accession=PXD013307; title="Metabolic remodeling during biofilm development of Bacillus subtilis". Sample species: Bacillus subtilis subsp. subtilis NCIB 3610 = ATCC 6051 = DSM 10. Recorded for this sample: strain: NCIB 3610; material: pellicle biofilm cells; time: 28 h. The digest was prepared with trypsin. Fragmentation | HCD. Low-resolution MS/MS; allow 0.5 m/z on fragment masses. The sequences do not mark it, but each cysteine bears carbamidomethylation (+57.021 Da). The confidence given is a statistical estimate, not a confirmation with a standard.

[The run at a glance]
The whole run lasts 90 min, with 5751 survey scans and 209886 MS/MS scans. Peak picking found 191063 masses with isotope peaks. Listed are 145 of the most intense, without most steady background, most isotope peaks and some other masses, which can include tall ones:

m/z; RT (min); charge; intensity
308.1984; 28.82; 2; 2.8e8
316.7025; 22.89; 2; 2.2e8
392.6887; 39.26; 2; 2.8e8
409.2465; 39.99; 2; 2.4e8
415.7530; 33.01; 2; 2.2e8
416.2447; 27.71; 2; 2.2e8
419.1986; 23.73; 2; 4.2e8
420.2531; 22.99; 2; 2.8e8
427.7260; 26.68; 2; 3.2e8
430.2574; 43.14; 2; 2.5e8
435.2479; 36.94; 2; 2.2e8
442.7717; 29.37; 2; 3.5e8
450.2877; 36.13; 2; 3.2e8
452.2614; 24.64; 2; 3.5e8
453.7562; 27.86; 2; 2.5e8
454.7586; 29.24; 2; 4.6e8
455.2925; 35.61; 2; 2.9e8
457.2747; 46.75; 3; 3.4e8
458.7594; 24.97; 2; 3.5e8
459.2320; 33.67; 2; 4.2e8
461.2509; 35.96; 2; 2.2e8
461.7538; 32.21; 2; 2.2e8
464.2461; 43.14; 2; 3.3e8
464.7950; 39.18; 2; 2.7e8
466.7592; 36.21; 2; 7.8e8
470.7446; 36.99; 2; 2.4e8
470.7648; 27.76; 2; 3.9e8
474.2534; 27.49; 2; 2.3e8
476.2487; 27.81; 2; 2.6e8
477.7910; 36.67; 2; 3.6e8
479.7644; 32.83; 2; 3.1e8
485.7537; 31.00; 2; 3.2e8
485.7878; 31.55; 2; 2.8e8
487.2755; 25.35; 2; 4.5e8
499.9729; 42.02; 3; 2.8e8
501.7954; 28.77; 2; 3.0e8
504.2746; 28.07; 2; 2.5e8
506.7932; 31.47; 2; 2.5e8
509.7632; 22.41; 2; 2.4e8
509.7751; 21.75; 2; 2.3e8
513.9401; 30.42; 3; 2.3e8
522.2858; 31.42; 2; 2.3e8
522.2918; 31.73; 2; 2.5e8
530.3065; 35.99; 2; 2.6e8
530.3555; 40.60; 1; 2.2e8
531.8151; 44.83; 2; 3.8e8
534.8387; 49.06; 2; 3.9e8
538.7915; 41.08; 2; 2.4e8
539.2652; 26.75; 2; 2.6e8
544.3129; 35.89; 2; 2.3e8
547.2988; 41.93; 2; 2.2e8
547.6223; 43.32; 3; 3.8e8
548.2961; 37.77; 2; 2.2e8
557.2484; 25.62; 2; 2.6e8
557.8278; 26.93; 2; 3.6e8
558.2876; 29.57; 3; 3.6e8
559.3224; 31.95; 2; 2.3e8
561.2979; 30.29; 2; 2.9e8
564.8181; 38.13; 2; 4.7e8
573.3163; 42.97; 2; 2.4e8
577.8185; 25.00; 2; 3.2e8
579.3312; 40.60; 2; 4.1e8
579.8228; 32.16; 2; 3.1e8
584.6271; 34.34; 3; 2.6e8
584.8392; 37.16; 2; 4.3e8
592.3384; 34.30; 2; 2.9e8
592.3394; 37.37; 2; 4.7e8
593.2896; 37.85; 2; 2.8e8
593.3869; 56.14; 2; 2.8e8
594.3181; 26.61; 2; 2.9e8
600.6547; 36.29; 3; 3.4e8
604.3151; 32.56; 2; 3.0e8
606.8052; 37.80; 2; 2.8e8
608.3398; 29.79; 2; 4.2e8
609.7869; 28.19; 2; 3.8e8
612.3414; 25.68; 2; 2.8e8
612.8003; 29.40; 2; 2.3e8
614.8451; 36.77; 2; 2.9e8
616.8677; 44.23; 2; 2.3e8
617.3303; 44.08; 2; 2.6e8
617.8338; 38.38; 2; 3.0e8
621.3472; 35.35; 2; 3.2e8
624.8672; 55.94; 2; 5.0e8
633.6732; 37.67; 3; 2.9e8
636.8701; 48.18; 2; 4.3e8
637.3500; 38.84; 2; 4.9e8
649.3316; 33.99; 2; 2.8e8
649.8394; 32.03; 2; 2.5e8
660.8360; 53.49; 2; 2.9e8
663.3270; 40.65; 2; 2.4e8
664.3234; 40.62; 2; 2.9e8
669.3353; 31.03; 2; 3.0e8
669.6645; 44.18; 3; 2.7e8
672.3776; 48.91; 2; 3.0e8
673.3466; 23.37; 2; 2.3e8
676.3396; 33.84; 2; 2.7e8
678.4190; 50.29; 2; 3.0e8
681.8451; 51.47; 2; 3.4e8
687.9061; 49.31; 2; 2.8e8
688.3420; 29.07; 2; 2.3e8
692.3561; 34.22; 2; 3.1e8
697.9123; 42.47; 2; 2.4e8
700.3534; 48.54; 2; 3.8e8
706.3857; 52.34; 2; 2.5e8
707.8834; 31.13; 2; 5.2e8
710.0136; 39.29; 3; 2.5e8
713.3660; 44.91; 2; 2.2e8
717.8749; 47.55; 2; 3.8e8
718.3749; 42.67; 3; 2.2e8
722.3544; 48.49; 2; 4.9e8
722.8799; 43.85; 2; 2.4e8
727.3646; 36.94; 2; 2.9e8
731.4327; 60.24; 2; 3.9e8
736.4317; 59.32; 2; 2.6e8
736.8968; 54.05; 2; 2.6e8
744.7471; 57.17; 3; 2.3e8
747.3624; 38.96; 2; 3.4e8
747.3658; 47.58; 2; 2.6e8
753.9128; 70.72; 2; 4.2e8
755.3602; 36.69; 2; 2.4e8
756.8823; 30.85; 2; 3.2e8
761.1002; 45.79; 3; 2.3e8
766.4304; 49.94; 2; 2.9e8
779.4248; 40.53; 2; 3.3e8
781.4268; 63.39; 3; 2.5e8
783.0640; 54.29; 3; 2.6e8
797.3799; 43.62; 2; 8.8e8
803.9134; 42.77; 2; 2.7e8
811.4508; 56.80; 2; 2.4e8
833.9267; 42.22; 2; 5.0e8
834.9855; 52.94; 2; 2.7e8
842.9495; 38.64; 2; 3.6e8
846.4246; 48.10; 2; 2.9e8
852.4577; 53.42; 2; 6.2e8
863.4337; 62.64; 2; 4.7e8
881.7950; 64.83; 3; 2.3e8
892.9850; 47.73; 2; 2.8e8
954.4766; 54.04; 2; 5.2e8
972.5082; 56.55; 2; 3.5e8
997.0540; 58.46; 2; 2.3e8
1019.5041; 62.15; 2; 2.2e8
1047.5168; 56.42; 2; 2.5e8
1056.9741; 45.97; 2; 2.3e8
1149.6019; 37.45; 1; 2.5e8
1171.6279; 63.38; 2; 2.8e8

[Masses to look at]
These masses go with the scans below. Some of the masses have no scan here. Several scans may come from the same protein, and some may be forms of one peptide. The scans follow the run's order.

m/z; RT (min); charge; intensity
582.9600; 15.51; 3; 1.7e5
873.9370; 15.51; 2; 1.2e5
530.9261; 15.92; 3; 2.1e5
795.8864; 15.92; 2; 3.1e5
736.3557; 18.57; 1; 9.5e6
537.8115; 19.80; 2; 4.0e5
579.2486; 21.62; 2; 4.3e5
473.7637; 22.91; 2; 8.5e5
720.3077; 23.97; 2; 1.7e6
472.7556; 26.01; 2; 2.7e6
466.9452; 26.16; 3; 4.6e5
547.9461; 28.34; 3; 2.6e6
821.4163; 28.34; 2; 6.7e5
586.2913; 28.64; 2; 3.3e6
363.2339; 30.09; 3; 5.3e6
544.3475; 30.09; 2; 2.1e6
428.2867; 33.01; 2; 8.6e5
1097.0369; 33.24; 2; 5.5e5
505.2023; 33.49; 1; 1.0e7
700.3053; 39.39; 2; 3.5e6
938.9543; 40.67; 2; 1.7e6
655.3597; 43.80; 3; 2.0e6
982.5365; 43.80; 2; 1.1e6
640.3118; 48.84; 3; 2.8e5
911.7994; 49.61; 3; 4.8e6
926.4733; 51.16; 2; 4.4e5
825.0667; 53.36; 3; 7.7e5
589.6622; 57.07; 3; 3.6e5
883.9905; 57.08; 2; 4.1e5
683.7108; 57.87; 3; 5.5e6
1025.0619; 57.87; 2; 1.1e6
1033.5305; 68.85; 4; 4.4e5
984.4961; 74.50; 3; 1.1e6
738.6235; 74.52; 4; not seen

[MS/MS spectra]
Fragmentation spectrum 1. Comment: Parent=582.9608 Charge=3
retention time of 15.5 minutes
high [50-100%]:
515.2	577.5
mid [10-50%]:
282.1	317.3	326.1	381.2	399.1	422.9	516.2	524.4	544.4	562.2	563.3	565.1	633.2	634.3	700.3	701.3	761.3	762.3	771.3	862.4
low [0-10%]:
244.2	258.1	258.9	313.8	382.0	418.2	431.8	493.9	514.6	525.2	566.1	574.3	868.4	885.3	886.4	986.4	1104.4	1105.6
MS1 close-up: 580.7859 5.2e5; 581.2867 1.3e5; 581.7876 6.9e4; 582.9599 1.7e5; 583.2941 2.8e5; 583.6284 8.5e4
Marked peaks: y4 = 515.2 | y4 isotope = 516.2 | y6 = 700.3 | b5 = 633.2 | b4 = 562.2 | b3 = 399.1 | b9++ = 524.4 | b6 = 761.3 | b5++ = 317.3 | b5 isotope = 634.3 | y6 isotope = 701.3 | y7 = 771.3 | b6++ = 381.2 | b7 = 862.4 | b4 isotope = 563.3 | y8 = 885.3 | y9++ = 493.9 | y9 = 986.4 | b7++ = 431.8 | b10 = 1104.4 | y3 = 418.2 | y8-NH3 = 868.4
Call: RNQYAQTNAGKPQDR, confident
Protein: Toxin YeeF (yeeF, O31506)

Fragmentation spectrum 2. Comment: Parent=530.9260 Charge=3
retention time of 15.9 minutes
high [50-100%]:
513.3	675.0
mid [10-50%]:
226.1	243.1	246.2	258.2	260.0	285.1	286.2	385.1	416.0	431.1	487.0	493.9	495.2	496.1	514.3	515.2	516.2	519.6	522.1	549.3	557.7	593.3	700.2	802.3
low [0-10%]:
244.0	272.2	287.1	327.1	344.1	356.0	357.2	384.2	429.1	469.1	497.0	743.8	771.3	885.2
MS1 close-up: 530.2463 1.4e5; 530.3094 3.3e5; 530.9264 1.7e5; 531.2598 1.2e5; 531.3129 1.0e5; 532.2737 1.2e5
Relative to scan 1, the neutral mass is about 156.10 Da lighter. The peaks in common include scan 1's y4, y6, y7, y8 and y9++. Moved by the same mass: scan 1's b3 to 243.1 (b2 here).
Marked peaks: y12++ = 675.0 | y4 = 515.2 | y11++ = 593.3 | b2 = 243.1 | b2-NH3 = 226.1 | y10++ = 557.7 | y4++ or y7+++ = 258.2 | y4 isotope = 516.2 | b7-H2O = 802.3 | y9++ = 493.9 | y6 = 700.2 | y7 = 771.3 | y8 = 885.2 | y2-H2O = 272.2
Call: NQYAQTNAGKPQDR, confident
Protein: Toxin YeeF (yeeF, O31506)

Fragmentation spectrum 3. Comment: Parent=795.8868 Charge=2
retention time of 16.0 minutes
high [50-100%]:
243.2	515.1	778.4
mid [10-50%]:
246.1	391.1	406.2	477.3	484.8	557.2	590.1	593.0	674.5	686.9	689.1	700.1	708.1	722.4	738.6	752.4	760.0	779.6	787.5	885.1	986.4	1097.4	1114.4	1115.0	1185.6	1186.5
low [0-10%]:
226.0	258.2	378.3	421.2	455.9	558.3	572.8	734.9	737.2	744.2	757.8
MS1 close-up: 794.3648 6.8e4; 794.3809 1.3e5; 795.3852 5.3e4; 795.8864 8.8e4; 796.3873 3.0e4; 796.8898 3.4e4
Compared with scan 1, the neutral mass is about 156.10 Da lighter. The peaks in common include that scan's y4 and y9. Moved by the same mass: that scan's b3 to 243.2 (b2 here), b4 to 406.2 (b3 here), b5 to 477.3 (b4 here).
Marked peaks: y4 = 515.1 | b2 = 243.2 | b3 = 406.2 | y11 = 1185.6 | y9 = 986.4 | b4 = 477.3 | y11 isotope = 1186.5 | y10 = 1114.4 | b6-NH3 = 689.1 | b2-NH3 = 226.0 | a3 = 378.3
Call: NQYAQTNAGKPQDR, confident
Protein: Toxin YeeF (yeeF, O31506)

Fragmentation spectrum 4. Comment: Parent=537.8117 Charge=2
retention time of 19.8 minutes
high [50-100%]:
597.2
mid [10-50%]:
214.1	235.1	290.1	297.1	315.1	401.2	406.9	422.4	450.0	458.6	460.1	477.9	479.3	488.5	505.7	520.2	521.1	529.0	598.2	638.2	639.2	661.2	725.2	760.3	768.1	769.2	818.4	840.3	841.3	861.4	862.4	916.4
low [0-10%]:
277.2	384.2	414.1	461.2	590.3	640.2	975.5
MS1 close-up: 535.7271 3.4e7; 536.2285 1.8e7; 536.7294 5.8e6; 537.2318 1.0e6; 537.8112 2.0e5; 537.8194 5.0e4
Marked peaks: b6-NH3 = 597.2 | p-H2O++ = 529.0 | y8 = 861.4 | b6-NH3 isotope = 598.2 | y7 = 760.3 | b2 = 214.1 | y8 isotope = 862.4 | b3-H2O = 297.1 | y9++ = 488.5 | b3 = 315.1 | y9 = 975.5 | y5 = 590.3
Call: VNTGIEVSKK, confident
Protein: Toxin YeeF (yeeF, O31506)

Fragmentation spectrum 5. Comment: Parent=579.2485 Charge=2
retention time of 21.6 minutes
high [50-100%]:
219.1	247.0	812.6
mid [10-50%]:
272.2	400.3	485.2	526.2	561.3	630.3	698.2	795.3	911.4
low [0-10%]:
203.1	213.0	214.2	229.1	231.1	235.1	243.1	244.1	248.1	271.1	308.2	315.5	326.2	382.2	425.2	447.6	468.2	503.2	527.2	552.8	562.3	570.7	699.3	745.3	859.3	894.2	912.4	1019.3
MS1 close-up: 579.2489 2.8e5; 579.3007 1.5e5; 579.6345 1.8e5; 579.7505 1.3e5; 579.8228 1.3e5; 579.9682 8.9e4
Marked peaks: a2 = 219.1 | b2 = 247.0 | y4 = 526.2 | y8 = 911.4 | y6 = 698.2 | y7-NH3 = 795.3 | y6 isotope = 699.3 | y8 isotope = 912.4 | y2-H2O = 244.1 | y4 isotope = 527.2 | y3 = 425.2 | b2-H2O = 229.1
Call: DMVNGDTYSR, confident
Protein: Toxin YeeF (yeeF, O31506)

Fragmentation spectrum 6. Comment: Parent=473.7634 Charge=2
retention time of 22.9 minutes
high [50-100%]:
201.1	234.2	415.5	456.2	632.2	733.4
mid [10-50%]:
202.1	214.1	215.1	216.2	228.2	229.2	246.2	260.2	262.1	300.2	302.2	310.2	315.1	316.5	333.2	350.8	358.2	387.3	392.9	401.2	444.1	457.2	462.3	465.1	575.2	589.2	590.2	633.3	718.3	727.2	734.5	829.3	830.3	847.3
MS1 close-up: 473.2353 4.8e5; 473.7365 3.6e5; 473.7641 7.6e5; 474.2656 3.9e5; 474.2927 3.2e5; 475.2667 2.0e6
Compared with scan 4, the neutral mass is about 128.10 Da lighter. Recurring here: that scan's b2 and b3. Shifted by that mass: scan 4's y5 to 462.3 (y4 here), y7 to 632.2 (y6 here), y8 to 733.4 (y7 here), y9 to 847.3 (y8 here).
Marked peaks: y7 = 733.4 | y2 = 234.2 | y6 = 632.2 | b2 = 214.1 | y8 = 847.3 | y4 = 462.3 | y3 = 333.2 | y5 = 575.2 | y6 isotope = 633.3 | y7 isotope = 734.5 | b3 = 315.1
Call: VNTGIEVSK, confident
Protein: Toxin YeeF (yeeF, O31506)

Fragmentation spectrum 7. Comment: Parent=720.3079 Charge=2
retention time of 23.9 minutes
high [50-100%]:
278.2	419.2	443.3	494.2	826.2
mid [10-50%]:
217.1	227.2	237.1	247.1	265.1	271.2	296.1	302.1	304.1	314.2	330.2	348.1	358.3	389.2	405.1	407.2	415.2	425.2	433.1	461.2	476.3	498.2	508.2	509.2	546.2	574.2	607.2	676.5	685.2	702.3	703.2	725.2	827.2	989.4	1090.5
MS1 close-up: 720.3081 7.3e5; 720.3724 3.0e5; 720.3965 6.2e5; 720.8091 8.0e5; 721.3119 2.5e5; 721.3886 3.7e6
Marked peaks: y7 = 826.2 | y8 = 989.4 | b4-H2O = 433.1 | y4 = 509.2 | y6 = 725.2 | y9 = 1090.5 | y7 isotope = 827.2 | y5-NH3 = 607.2
Call: EGYTYTTDNYGR, fairly confident
Protein: Toxin YeeF (yeeF, O31506)

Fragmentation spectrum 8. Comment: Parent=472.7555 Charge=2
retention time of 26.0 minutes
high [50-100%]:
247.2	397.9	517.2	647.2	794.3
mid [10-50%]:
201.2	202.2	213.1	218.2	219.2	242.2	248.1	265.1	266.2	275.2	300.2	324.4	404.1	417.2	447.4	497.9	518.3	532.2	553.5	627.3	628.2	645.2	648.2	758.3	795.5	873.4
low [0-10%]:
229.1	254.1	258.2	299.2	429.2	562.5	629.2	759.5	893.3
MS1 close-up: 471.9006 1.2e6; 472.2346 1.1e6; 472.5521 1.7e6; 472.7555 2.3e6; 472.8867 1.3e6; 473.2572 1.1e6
Marked peaks: y5 = 517.2 | y4 = 404.1 | y6-NH3 = 628.2 | y2 = 218.2 | y6 = 645.2 | y7 = 758.3 | b3 = 300.2 | y8 = 873.4 | y5 isotope = 518.3 | y6-H2O = 627.3 | y6-NH3 isotope = 629.2 | y7 isotope = 759.5
Call: ADLQLGEAK, confident
Protein: Toxin YeeF (yeeF, O31506)

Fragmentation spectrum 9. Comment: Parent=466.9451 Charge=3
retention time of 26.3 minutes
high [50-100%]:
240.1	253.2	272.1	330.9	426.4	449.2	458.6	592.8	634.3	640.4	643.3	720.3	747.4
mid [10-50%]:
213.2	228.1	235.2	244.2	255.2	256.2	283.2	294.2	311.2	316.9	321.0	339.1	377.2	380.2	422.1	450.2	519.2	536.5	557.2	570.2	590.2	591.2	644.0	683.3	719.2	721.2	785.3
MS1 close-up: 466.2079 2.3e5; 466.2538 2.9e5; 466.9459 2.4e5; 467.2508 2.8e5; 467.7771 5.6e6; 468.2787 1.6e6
Marked peaks: y6 = 640.4 | b6++ = 330.9 | b4 = 426.4 | y2-H2O = 228.1 | y6++ = 321.0 | b7++ = 380.2
Call: RTPAPHVPPVTVK, fairly confident
Protein: Toxin YeeF (yeeF, O31506)

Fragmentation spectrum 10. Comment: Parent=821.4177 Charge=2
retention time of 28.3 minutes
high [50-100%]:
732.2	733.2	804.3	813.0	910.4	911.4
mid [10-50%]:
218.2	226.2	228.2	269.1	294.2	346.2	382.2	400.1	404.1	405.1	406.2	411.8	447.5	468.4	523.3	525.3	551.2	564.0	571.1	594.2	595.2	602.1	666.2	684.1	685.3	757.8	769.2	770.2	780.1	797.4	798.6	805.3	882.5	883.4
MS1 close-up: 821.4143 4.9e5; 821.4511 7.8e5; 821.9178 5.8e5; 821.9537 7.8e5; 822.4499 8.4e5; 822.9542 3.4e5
Marked peaks: b8-H2O = 804.3 | y2 = 294.2 | y5 = 594.2 | b8-H2O isotope = 805.3 | b9++ = 468.4 | b8++ = 411.8 | y4 = 523.3 | b7 = 685.3 | y3-NH3 = 405.1 | b2 = 226.2 | b5 = 571.1
Call: KPDDDGGHLIATQFK, confident
Protein: Toxin YeeF (yeeF, O31506)

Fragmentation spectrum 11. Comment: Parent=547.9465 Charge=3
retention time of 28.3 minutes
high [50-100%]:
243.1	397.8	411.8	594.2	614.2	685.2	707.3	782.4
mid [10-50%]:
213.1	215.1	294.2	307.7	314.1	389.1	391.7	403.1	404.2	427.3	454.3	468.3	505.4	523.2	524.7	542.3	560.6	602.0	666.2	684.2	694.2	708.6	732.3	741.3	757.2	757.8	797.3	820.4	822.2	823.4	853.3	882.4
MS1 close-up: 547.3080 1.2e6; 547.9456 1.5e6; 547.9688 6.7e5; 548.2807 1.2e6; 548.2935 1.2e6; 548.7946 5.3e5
Same neutral mass as scan 10, at another charge and at about the same time. Recurring here: that scan's b7, b8++, b9++, y2, y4 and y5.
Marked peaks: b8++ = 411.8 | y6 = 707.3 | b7 = 685.2 | y5 = 594.2 | y14++ = 757.8 | y13++ = 708.6 | b9++ = 468.3 | y2 = 294.2 | y7 = 820.4 | b8 = 822.2 | b8-NH3++ or b8-H2O++ = 403.1 | y4 = 523.2 | b10++ = 524.7 | b11++ = 560.6 | b12-H2O++ = 602.0 | y14+++ = 505.4 | b8 isotope = 823.4
Call: KPDDDGGHLIATQFK, confident
Protein: Toxin YeeF (yeeF, O31506)

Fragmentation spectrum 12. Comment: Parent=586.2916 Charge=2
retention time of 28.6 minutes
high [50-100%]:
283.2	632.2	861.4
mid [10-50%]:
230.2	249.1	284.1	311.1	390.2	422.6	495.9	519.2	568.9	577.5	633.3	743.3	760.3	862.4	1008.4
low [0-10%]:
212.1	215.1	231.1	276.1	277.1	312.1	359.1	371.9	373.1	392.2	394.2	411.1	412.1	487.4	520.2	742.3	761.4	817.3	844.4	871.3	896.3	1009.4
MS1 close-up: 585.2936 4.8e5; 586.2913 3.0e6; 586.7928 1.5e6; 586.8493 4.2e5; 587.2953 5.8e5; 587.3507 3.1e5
Marked peaks: y7 = 861.4 | a2 = 283.2 | y5 = 632.2 | y6 = 760.3 | y4 = 519.2 | y7 isotope = 862.4 | b2 = 311.1 | y3 = 390.2 | y5 isotope = 633.3 | y8 = 1008.4 | p-H2O++ = 577.5 | y6-NH3 = 743.3 | y8 isotope = 1009.4 | y4 isotope = 520.2 | b3 = 412.1 | y6 isotope = 761.4 | y2 = 276.1 | b3-H2O = 394.2 | b7 = 896.3 | y6-H2O = 742.3 | y7-NH3 = 844.4
Call: YFTQIENTR, confident
Protein: Toxin YeeF (yeeF, O31506)

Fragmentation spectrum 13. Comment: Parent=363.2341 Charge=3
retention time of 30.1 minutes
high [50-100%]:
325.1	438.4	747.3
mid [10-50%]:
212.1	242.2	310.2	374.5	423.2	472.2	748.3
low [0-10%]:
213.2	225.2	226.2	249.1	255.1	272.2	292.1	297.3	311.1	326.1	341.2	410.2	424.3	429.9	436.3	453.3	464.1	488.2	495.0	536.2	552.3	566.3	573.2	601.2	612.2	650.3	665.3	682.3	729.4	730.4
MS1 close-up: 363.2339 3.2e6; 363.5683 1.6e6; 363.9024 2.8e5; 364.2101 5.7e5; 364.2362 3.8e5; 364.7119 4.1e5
Marked peaks: y6 = 747.3 | y7++ = 438.4 | y6 isotope = 748.3 | y3++ = 212.1 | y2 = 310.2 | y3 = 423.2 | y6++ = 374.5 | y4 = 536.2 | y5 = 650.3 | y8++ = 495.0 | y2-H2O = 292.1 | b5 = 552.3 | b6 = 665.3 | y3 isotope = 424.3 | b3 = 341.2
Call: VLKPNIIYK, confident
Protein: Toxin YeeF (yeeF, O31506)

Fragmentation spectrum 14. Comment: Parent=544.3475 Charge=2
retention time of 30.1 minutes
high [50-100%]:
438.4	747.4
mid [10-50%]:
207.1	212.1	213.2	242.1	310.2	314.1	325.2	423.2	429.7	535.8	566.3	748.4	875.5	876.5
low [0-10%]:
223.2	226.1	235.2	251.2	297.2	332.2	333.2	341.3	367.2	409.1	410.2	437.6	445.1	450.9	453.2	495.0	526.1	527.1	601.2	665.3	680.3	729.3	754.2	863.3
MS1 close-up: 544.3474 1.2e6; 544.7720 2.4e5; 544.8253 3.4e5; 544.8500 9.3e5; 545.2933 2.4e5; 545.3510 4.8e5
The same neutral mass as scan 13, in a different charge state and at about the same time. The peaks in common include scan 13's b3, b6, y2, y3, y6, y7++ and y8++.
Marked peaks: y6 = 747.4 | y7++ = 438.4 | y7 = 875.5 | y6 isotope = 748.4 | y2 = 310.2 | b2 = 213.2 | y3 = 423.2 | y7 isotope = 876.5 | y8++ = 495.0 | b6 = 665.3 | b3 = 341.3
Call: VLKPNIIYK, confident
Protein: Toxin YeeF (yeeF, O31506)

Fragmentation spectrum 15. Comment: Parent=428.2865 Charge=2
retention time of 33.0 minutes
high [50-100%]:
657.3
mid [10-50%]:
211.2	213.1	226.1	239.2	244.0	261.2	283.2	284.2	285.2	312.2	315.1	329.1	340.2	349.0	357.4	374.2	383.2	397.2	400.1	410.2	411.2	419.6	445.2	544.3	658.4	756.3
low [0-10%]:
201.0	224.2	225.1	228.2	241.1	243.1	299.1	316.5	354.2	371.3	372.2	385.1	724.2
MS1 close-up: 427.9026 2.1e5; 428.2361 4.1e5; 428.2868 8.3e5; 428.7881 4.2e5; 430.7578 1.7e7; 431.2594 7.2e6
Marked peaks: y6 = 657.3 | y4 = 445.2 | y5 = 544.3 | a3 = 284.2 | y2 = 261.2 | b4 = 411.2 | y3 = 374.2 | y6 isotope = 658.4 | b3 = 312.2 | a4 = 383.2 | y2-NH3 = 244.0 | y7 = 756.3 | y2-H2O = 243.1
Call: VVIVAINK, confident
Protein: Glucuronoxylanase XynC (xynC, Q45070)

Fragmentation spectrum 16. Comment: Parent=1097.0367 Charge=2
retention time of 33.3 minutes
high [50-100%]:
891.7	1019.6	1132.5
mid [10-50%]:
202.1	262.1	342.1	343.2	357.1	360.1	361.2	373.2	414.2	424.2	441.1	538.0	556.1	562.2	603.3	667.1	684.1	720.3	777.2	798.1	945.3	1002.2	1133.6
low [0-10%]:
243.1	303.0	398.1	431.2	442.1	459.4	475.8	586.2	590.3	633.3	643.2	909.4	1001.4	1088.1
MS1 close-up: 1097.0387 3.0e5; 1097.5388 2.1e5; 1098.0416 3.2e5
Marked peaks: y11 = 1132.5 | y9 = 891.7 | y10 = 1019.6 | y8 = 777.2 | y11 isotope = 1133.6 | y2 = 262.1 | y7 = 720.3 | y5 = 562.2 | b4-H2O = 342.1 | b4 = 360.1 | b7-NH3 = 684.1 | b5-H2O = 441.1 | b8-NH3 = 798.1 | b9-NH3 = 945.3 | b2 = 202.1 | b6-NH3 = 556.1 | y10-H2O = 1001.4 | b5 = 459.4 | p-H2O++ = 1088.1 | b3 = 303.0 | y6 = 633.3 | a5 = 431.2
Call: SNTGVNQNFVLQNGSASNVSR, confident
Protein: Glucuronoxylanase XynC (xynC, Q45070)

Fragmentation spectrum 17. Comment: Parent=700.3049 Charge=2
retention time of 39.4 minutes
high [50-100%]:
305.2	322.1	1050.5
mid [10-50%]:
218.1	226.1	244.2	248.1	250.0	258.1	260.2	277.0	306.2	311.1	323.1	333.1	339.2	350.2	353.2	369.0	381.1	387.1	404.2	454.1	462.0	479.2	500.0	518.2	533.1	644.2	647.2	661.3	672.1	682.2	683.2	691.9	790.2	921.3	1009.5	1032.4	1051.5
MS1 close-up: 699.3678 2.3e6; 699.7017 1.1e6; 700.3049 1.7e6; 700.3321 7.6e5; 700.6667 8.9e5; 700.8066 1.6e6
Marked peaks: a2 = 322.1 | y8 = 1050.5 | y3 = 404.2 | y7 = 921.3 | y6 = 790.2 | y2 = 218.1 | b2 = 350.2 | y8 isotope = 1051.5 | y4 = 533.1 | y5 = 661.3 | b3 = 479.2 | y5-NH3 = 644.2 | y8-H2O = 1032.4
Call: WYEMEQEWAK, confident
Protein: Toxin YeeF (yeeF, O31506)

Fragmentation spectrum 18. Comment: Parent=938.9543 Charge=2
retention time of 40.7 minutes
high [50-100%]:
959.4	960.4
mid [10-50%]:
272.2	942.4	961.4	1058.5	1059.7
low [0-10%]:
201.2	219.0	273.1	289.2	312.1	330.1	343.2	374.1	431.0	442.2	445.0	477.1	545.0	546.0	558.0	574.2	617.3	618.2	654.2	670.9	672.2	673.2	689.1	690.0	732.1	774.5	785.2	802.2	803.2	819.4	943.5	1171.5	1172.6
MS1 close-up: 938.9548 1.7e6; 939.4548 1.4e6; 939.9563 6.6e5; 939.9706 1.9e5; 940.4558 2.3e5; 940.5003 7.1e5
Marked peaks: y8 = 959.4 | y9 = 1058.5 | y2-NH3 = 272.2 | y8-NH3 = 942.4 | b7-NH3 = 689.1 | y10 = 1171.5 | b4 = 330.1 | b4-H2O = 312.1 | y5 = 617.3 | y8-NH3 isotope = 943.5 | y2 = 289.2 | b8 = 819.4 | b5 = 477.1 | b7-NH3 isotope = 690.0 | b6-H2O = 574.2 | y13++ = 774.5
Call: GSGQFDNIVPMNSQINR, fairly confident
Protein: Toxin YeeF (yeeF, O31506)

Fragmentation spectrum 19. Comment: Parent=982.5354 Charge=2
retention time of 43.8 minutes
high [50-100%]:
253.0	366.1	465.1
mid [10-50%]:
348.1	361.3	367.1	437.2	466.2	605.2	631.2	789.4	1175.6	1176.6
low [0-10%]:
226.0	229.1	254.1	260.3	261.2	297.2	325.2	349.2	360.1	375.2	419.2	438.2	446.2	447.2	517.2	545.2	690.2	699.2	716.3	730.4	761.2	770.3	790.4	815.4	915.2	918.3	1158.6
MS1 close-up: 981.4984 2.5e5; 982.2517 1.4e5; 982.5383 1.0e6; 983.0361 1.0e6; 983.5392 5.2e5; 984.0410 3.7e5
Marked peaks: b4 = 465.1 | b3 = 366.1 | b2 = 253.0 | b3-H2O = 348.1 | y11 = 1175.6 | a4 = 437.2 | b8 = 789.4 | y11 isotope = 1176.6 | y6 = 631.2 | b4 isotope = 466.2 | a6 = 605.2 | y3 = 361.3 | b3 isotope = 367.1 | y2 = 260.3 | b7 = 690.2 | y5 = 517.2 | b5-NH3 = 545.2 | y7 = 730.4 | y11-NH3 = 1158.6 | b8 isotope = 790.4
Call: HDLVPAGVPYNAVNGVTLK, confident
Protein: Toxin YeeF (yeeF, O31506)

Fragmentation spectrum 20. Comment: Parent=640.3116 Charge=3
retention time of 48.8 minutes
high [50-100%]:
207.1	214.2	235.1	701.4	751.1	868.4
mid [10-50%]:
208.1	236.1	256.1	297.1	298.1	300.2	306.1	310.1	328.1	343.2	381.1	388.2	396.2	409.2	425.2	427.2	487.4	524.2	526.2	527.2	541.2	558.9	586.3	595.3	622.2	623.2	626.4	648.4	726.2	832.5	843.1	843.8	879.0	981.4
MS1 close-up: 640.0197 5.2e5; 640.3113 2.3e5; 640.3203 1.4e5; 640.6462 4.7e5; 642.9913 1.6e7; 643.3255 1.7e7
Marked peaks: a2 = 207.1 | b2 = 235.1 | y12++ = 726.2 | y4 = 526.2 | b3 = 306.1 | y3 = 425.2 | y14++ = 843.1 | y15+++ = 586.3 | y10++ = 626.4
Call: YAAYAQHLNDFVTFMK, fairly confident
Protein: Glucuronoxylanase XynC (xynC, Q45070)

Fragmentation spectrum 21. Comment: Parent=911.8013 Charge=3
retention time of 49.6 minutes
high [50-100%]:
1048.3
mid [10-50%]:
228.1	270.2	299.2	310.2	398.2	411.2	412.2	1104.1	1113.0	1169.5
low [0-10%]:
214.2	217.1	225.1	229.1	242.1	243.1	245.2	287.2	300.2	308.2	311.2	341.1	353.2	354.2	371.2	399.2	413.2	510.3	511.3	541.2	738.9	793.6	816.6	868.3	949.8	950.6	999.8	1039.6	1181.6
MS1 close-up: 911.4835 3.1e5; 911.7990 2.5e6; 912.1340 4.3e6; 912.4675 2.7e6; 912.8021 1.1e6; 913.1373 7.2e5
Marked peaks: b20++ = 1113.0 | y2 = 310.2 | y3 = 411.2 | b4 = 398.2 | b3 = 270.2 | y4 = 510.3 | y12++ = 738.9 | a3 = 242.1
Call: VAVQIEPVYSGDSLRPSYFDVTYK, fairly confident
Protein: Toxin YeeF (yeeF, O31506)

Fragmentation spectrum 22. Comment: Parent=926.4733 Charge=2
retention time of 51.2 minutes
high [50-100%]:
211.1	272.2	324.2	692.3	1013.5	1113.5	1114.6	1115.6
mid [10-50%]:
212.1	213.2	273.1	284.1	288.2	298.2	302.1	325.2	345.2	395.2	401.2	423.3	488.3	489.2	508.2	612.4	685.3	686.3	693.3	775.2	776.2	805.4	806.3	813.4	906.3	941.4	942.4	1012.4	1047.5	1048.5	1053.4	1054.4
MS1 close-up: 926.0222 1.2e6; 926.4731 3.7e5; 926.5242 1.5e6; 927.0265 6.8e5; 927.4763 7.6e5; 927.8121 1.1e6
Marked peaks: y6 = 692.3 | b3-H2O = 284.1 | y9 = 1047.5 | y4 = 488.3 | y7 or b8 = 805.4 | b3 = 302.1 | y3 = 401.2 | y2 = 288.2
Call: ETAFGNGQNQLGFSILR, fairly confident
Protein: Glucuronoxylanase XynC (xynC, Q45070)

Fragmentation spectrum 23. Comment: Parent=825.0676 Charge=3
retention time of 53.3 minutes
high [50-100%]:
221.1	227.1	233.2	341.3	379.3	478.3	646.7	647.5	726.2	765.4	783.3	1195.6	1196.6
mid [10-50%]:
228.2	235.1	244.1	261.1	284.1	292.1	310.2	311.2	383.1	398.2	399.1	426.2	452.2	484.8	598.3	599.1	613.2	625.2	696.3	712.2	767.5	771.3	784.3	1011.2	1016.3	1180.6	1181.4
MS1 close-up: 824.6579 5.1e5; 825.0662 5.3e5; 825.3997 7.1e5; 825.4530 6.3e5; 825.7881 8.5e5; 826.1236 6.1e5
Marked peaks: y11++ = 646.7 | y6 = 765.4 | y10 = 1195.6 | b4 = 379.3 | b5 = 478.3 | y10++ = 598.3 | b7 = 696.3 | b11 = 1180.6 | y6++ or b8-H2O++ = 383.1 | b6 = 625.2
Call: HGAIVFASPWNPPSDMVETFNR isolated at M+1, fairly confident
Protein: Glucuronoxylanase XynC (xynC, Q45070)

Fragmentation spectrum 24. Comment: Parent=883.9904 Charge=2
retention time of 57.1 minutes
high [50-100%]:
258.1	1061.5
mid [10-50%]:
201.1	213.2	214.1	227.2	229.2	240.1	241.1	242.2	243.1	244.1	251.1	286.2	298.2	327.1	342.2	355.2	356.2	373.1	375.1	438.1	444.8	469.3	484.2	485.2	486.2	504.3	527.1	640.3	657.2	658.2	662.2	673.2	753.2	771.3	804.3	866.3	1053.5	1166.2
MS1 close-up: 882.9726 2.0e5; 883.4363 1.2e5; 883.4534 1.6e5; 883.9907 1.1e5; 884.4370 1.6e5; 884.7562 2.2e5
Marked peaks: a2 = 258.1 | y11 = 1061.5 | b3-H2O = 355.2 | b2 = 286.2 | b3 = 373.1 | y8 = 804.3
Call: WVSYAVGTVVTSIVGTK, fairly confident
Protein: Toxin YeeF (yeeF, O31506)

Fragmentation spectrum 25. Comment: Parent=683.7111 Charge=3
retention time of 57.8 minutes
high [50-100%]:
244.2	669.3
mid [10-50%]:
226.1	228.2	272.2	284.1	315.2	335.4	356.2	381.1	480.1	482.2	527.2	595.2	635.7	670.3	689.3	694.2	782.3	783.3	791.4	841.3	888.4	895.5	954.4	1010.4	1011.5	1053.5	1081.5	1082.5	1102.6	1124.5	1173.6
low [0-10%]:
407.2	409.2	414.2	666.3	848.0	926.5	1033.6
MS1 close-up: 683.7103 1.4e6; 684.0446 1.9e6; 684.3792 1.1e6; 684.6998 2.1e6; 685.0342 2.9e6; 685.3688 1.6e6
Marked peaks: y5 = 669.3 | y5 isotope = 670.3 | b3 = 356.2 | y6 = 782.3 | y2 = 272.2 | y14++ = 791.4 | b2 = 228.2 | y5++ = 335.4 | y6 isotope = 783.3 | y8 = 1010.4 | y9 = 1081.5 | y7 = 895.5 | y3 = 409.2
Call: LNQIGDLTLADILPYHPR, confident
Protein: Toxin YeeF (yeeF, O31506)

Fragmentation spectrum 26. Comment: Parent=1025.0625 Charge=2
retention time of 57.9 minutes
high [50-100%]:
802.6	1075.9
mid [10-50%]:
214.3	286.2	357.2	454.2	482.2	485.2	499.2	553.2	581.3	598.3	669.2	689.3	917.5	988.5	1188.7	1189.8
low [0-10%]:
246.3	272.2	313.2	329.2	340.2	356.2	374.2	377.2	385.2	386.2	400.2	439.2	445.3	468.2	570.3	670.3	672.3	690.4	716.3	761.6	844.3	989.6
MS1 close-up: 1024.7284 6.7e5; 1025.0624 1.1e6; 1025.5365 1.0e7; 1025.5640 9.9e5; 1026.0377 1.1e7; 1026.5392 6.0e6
The same neutral mass as scan 25, in a different charge state and at about the same time. Recurring here: that scan's b3, y2 and y5.
Marked peaks: y10++ = 598.3 | y5 = 669.2 | b3 = 356.2 | y2 = 272.2 | y5 isotope = 670.3
Call: LNQIGDLTLADILPYHPR, tentative
Protein: Toxin YeeF (yeeF, O31506), if the peptide is right

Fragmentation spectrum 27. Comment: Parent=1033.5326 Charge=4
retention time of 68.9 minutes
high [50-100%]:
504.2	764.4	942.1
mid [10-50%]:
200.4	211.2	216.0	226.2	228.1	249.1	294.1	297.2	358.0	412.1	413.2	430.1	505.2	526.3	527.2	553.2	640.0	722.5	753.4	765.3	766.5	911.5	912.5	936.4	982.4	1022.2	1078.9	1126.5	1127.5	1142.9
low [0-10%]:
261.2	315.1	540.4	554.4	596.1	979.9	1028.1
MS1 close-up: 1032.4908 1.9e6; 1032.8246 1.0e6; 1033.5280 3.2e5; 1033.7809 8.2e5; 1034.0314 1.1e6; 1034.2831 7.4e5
Marked peaks: y6 = 764.4 | y4 = 504.2 | b2 = 228.1 | y6 isotope = 765.3 | y9 = 1126.5 | y7 = 911.5 | y9 isotope = 1127.5 | y2 = 294.1 | y4 isotope = 505.2 | b4 = 430.1 | b7 = 753.4 | b9 = 982.4 | b4-H2O = 412.1 | b3 = 315.1
Call: NLSDPILNDPQALANMDILGTHLYGTQVSQFPYPLFK, fairly confident
Protein: Glucuronoxylanase XynC (xynC, Q45070)

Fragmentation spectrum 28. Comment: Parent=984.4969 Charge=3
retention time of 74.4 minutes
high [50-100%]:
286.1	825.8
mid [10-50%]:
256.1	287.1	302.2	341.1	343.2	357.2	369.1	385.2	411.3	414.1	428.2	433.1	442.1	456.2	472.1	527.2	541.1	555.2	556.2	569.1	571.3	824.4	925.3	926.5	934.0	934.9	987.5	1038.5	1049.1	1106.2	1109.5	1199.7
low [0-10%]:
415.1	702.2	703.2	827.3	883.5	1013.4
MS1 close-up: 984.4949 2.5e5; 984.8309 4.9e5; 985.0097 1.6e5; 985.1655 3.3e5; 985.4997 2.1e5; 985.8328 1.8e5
Marked peaks: y17++ = 825.8 | b3 = 286.1 | y3 = 357.2 | y9 = 925.3 | b5 = 442.1 | b6 = 555.2 | a6 = 527.2 | b4 = 385.2 | y9 isotope = 926.5 | y8 = 824.4 | a5 = 414.1 | b9 = 987.5 | y22++ = 1106.2 | y10 = 1038.5 | y11 = 1109.5 | b6 isotope = 556.2
Call: DAVVGLWDMVTDPGGTVEAITGAMAHPIK, fairly confident
Protein: Toxin YeeF (yeeF, O31506)

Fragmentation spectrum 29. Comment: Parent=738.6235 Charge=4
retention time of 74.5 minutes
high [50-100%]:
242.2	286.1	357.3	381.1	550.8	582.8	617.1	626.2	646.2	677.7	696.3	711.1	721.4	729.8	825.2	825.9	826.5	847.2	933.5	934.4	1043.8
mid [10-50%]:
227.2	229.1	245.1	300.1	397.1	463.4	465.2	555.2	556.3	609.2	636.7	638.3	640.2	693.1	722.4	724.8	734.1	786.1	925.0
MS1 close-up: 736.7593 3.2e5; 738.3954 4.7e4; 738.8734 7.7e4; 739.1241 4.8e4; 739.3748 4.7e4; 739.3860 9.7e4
Same neutral mass as scan 28, in a different charge state and at about the same time. The peaks in common include scan 28's b3, b6 and y3.
Marked peaks: y17++ = 825.2 | y3 = 357.3 | b3 = 286.1 | y19++ = 933.5 | y6 = 696.3 | y17+++ = 550.8 | b6 = 555.2 | p-H2O++++ = 734.1
Call: DAVVGLWDMVTDPGGTVEAITGAMAHPIK, fairly confident
Protein: Toxin YeeF (yeeF, O31506)

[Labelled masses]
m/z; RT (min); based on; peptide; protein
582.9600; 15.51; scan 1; RNQYAQTNAGKPQDR; yeeF
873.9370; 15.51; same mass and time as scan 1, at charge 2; RNQYAQTNAGKPQDR; yeeF
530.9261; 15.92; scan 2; NQYAQTNAGKPQDR; yeeF
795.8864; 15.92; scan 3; NQYAQTNAGKPQDR; yeeF
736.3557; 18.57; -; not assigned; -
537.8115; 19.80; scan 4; VNTGIEVSKK; yeeF
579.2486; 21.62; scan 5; DMVNGDTYSR; yeeF
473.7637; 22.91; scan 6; VNTGIEVSK; yeeF
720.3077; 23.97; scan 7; EGYTYTTDNYGR; yeeF
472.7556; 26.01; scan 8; ADLQLGEAK; yeeF
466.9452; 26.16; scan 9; RTPAPHVPPVTVK; yeeF
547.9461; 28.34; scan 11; KPDDDGGHLIATQFK; yeeF
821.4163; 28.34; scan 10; KPDDDGGHLIATQFK; yeeF
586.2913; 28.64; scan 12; YFTQIENTR; yeeF
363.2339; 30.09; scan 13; VLKPNIIYK; yeeF
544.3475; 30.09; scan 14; VLKPNIIYK; yeeF
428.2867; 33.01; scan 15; VVIVAINK; xynC
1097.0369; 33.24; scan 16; SNTGVNQNFVLQNGSASNVSR; xynC
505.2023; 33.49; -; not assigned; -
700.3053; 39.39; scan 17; WYEMEQEWAK; yeeF
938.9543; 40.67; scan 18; GSGQFDNIVPMNSQINR; yeeF
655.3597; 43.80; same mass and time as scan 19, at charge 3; HDLVPAGVPYNAVNGVTLK; yeeF
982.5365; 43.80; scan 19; HDLVPAGVPYNAVNGVTLK; yeeF
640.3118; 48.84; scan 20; YAAYAQHLNDFVTFMK; xynC
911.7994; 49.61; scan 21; VAVQIEPVYSGDSLRPSYFDVTYK; yeeF
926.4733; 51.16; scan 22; ETAFGNGQNQLGFSILR; xynC
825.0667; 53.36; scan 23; HGAIVFASPWNPPSDMVETFNR isolated at M+1; xynC
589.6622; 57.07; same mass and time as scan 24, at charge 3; WVSYAVGTVVTSIVGTK; yeeF
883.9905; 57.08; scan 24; WVSYAVGTVVTSIVGTK; yeeF
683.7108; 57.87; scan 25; LNQIGDLTLADILPYHPR; yeeF
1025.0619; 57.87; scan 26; LNQIGDLTLADILPYHPR (uncertain); yeeF, if the peptide is right
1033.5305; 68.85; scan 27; NLSDPILNDPQALANMDILGTHLYGTQVSQFPYPLFK; xynC
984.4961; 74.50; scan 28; DAVVGLWDMVTDPGGTVEAITGAMAHPIK; yeeF
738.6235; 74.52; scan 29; DAVVGLWDMVTDPGGTVEAITGAMAHPIK; yeeF

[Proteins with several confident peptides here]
- Scans 1, 2, 3, 4, 5, 6, 7, 8, 9, 10, 11, 12, 13, 14, 17, 18, 19, 21, 24, 25, 28 and 29: 18 peptides of Toxin YeeF (yeeF, O31506). These scans cover residues 278-286, 305-333, 349-358, 361-377, 423-432, 438-474, 497-509, 522-530, 533-544, 550-605, 610-619 and 629-652 of its 669 residues. Scan 26 may belong here too.
- Scans 15, 16, 20, 22, 23 and 27: 6 peptides of Glucuronoxylanase XynC (xynC, Q45070). These scans cover residues 68-84, 107-128, 142-157, 212-248 and 356-384 of its 422 residues.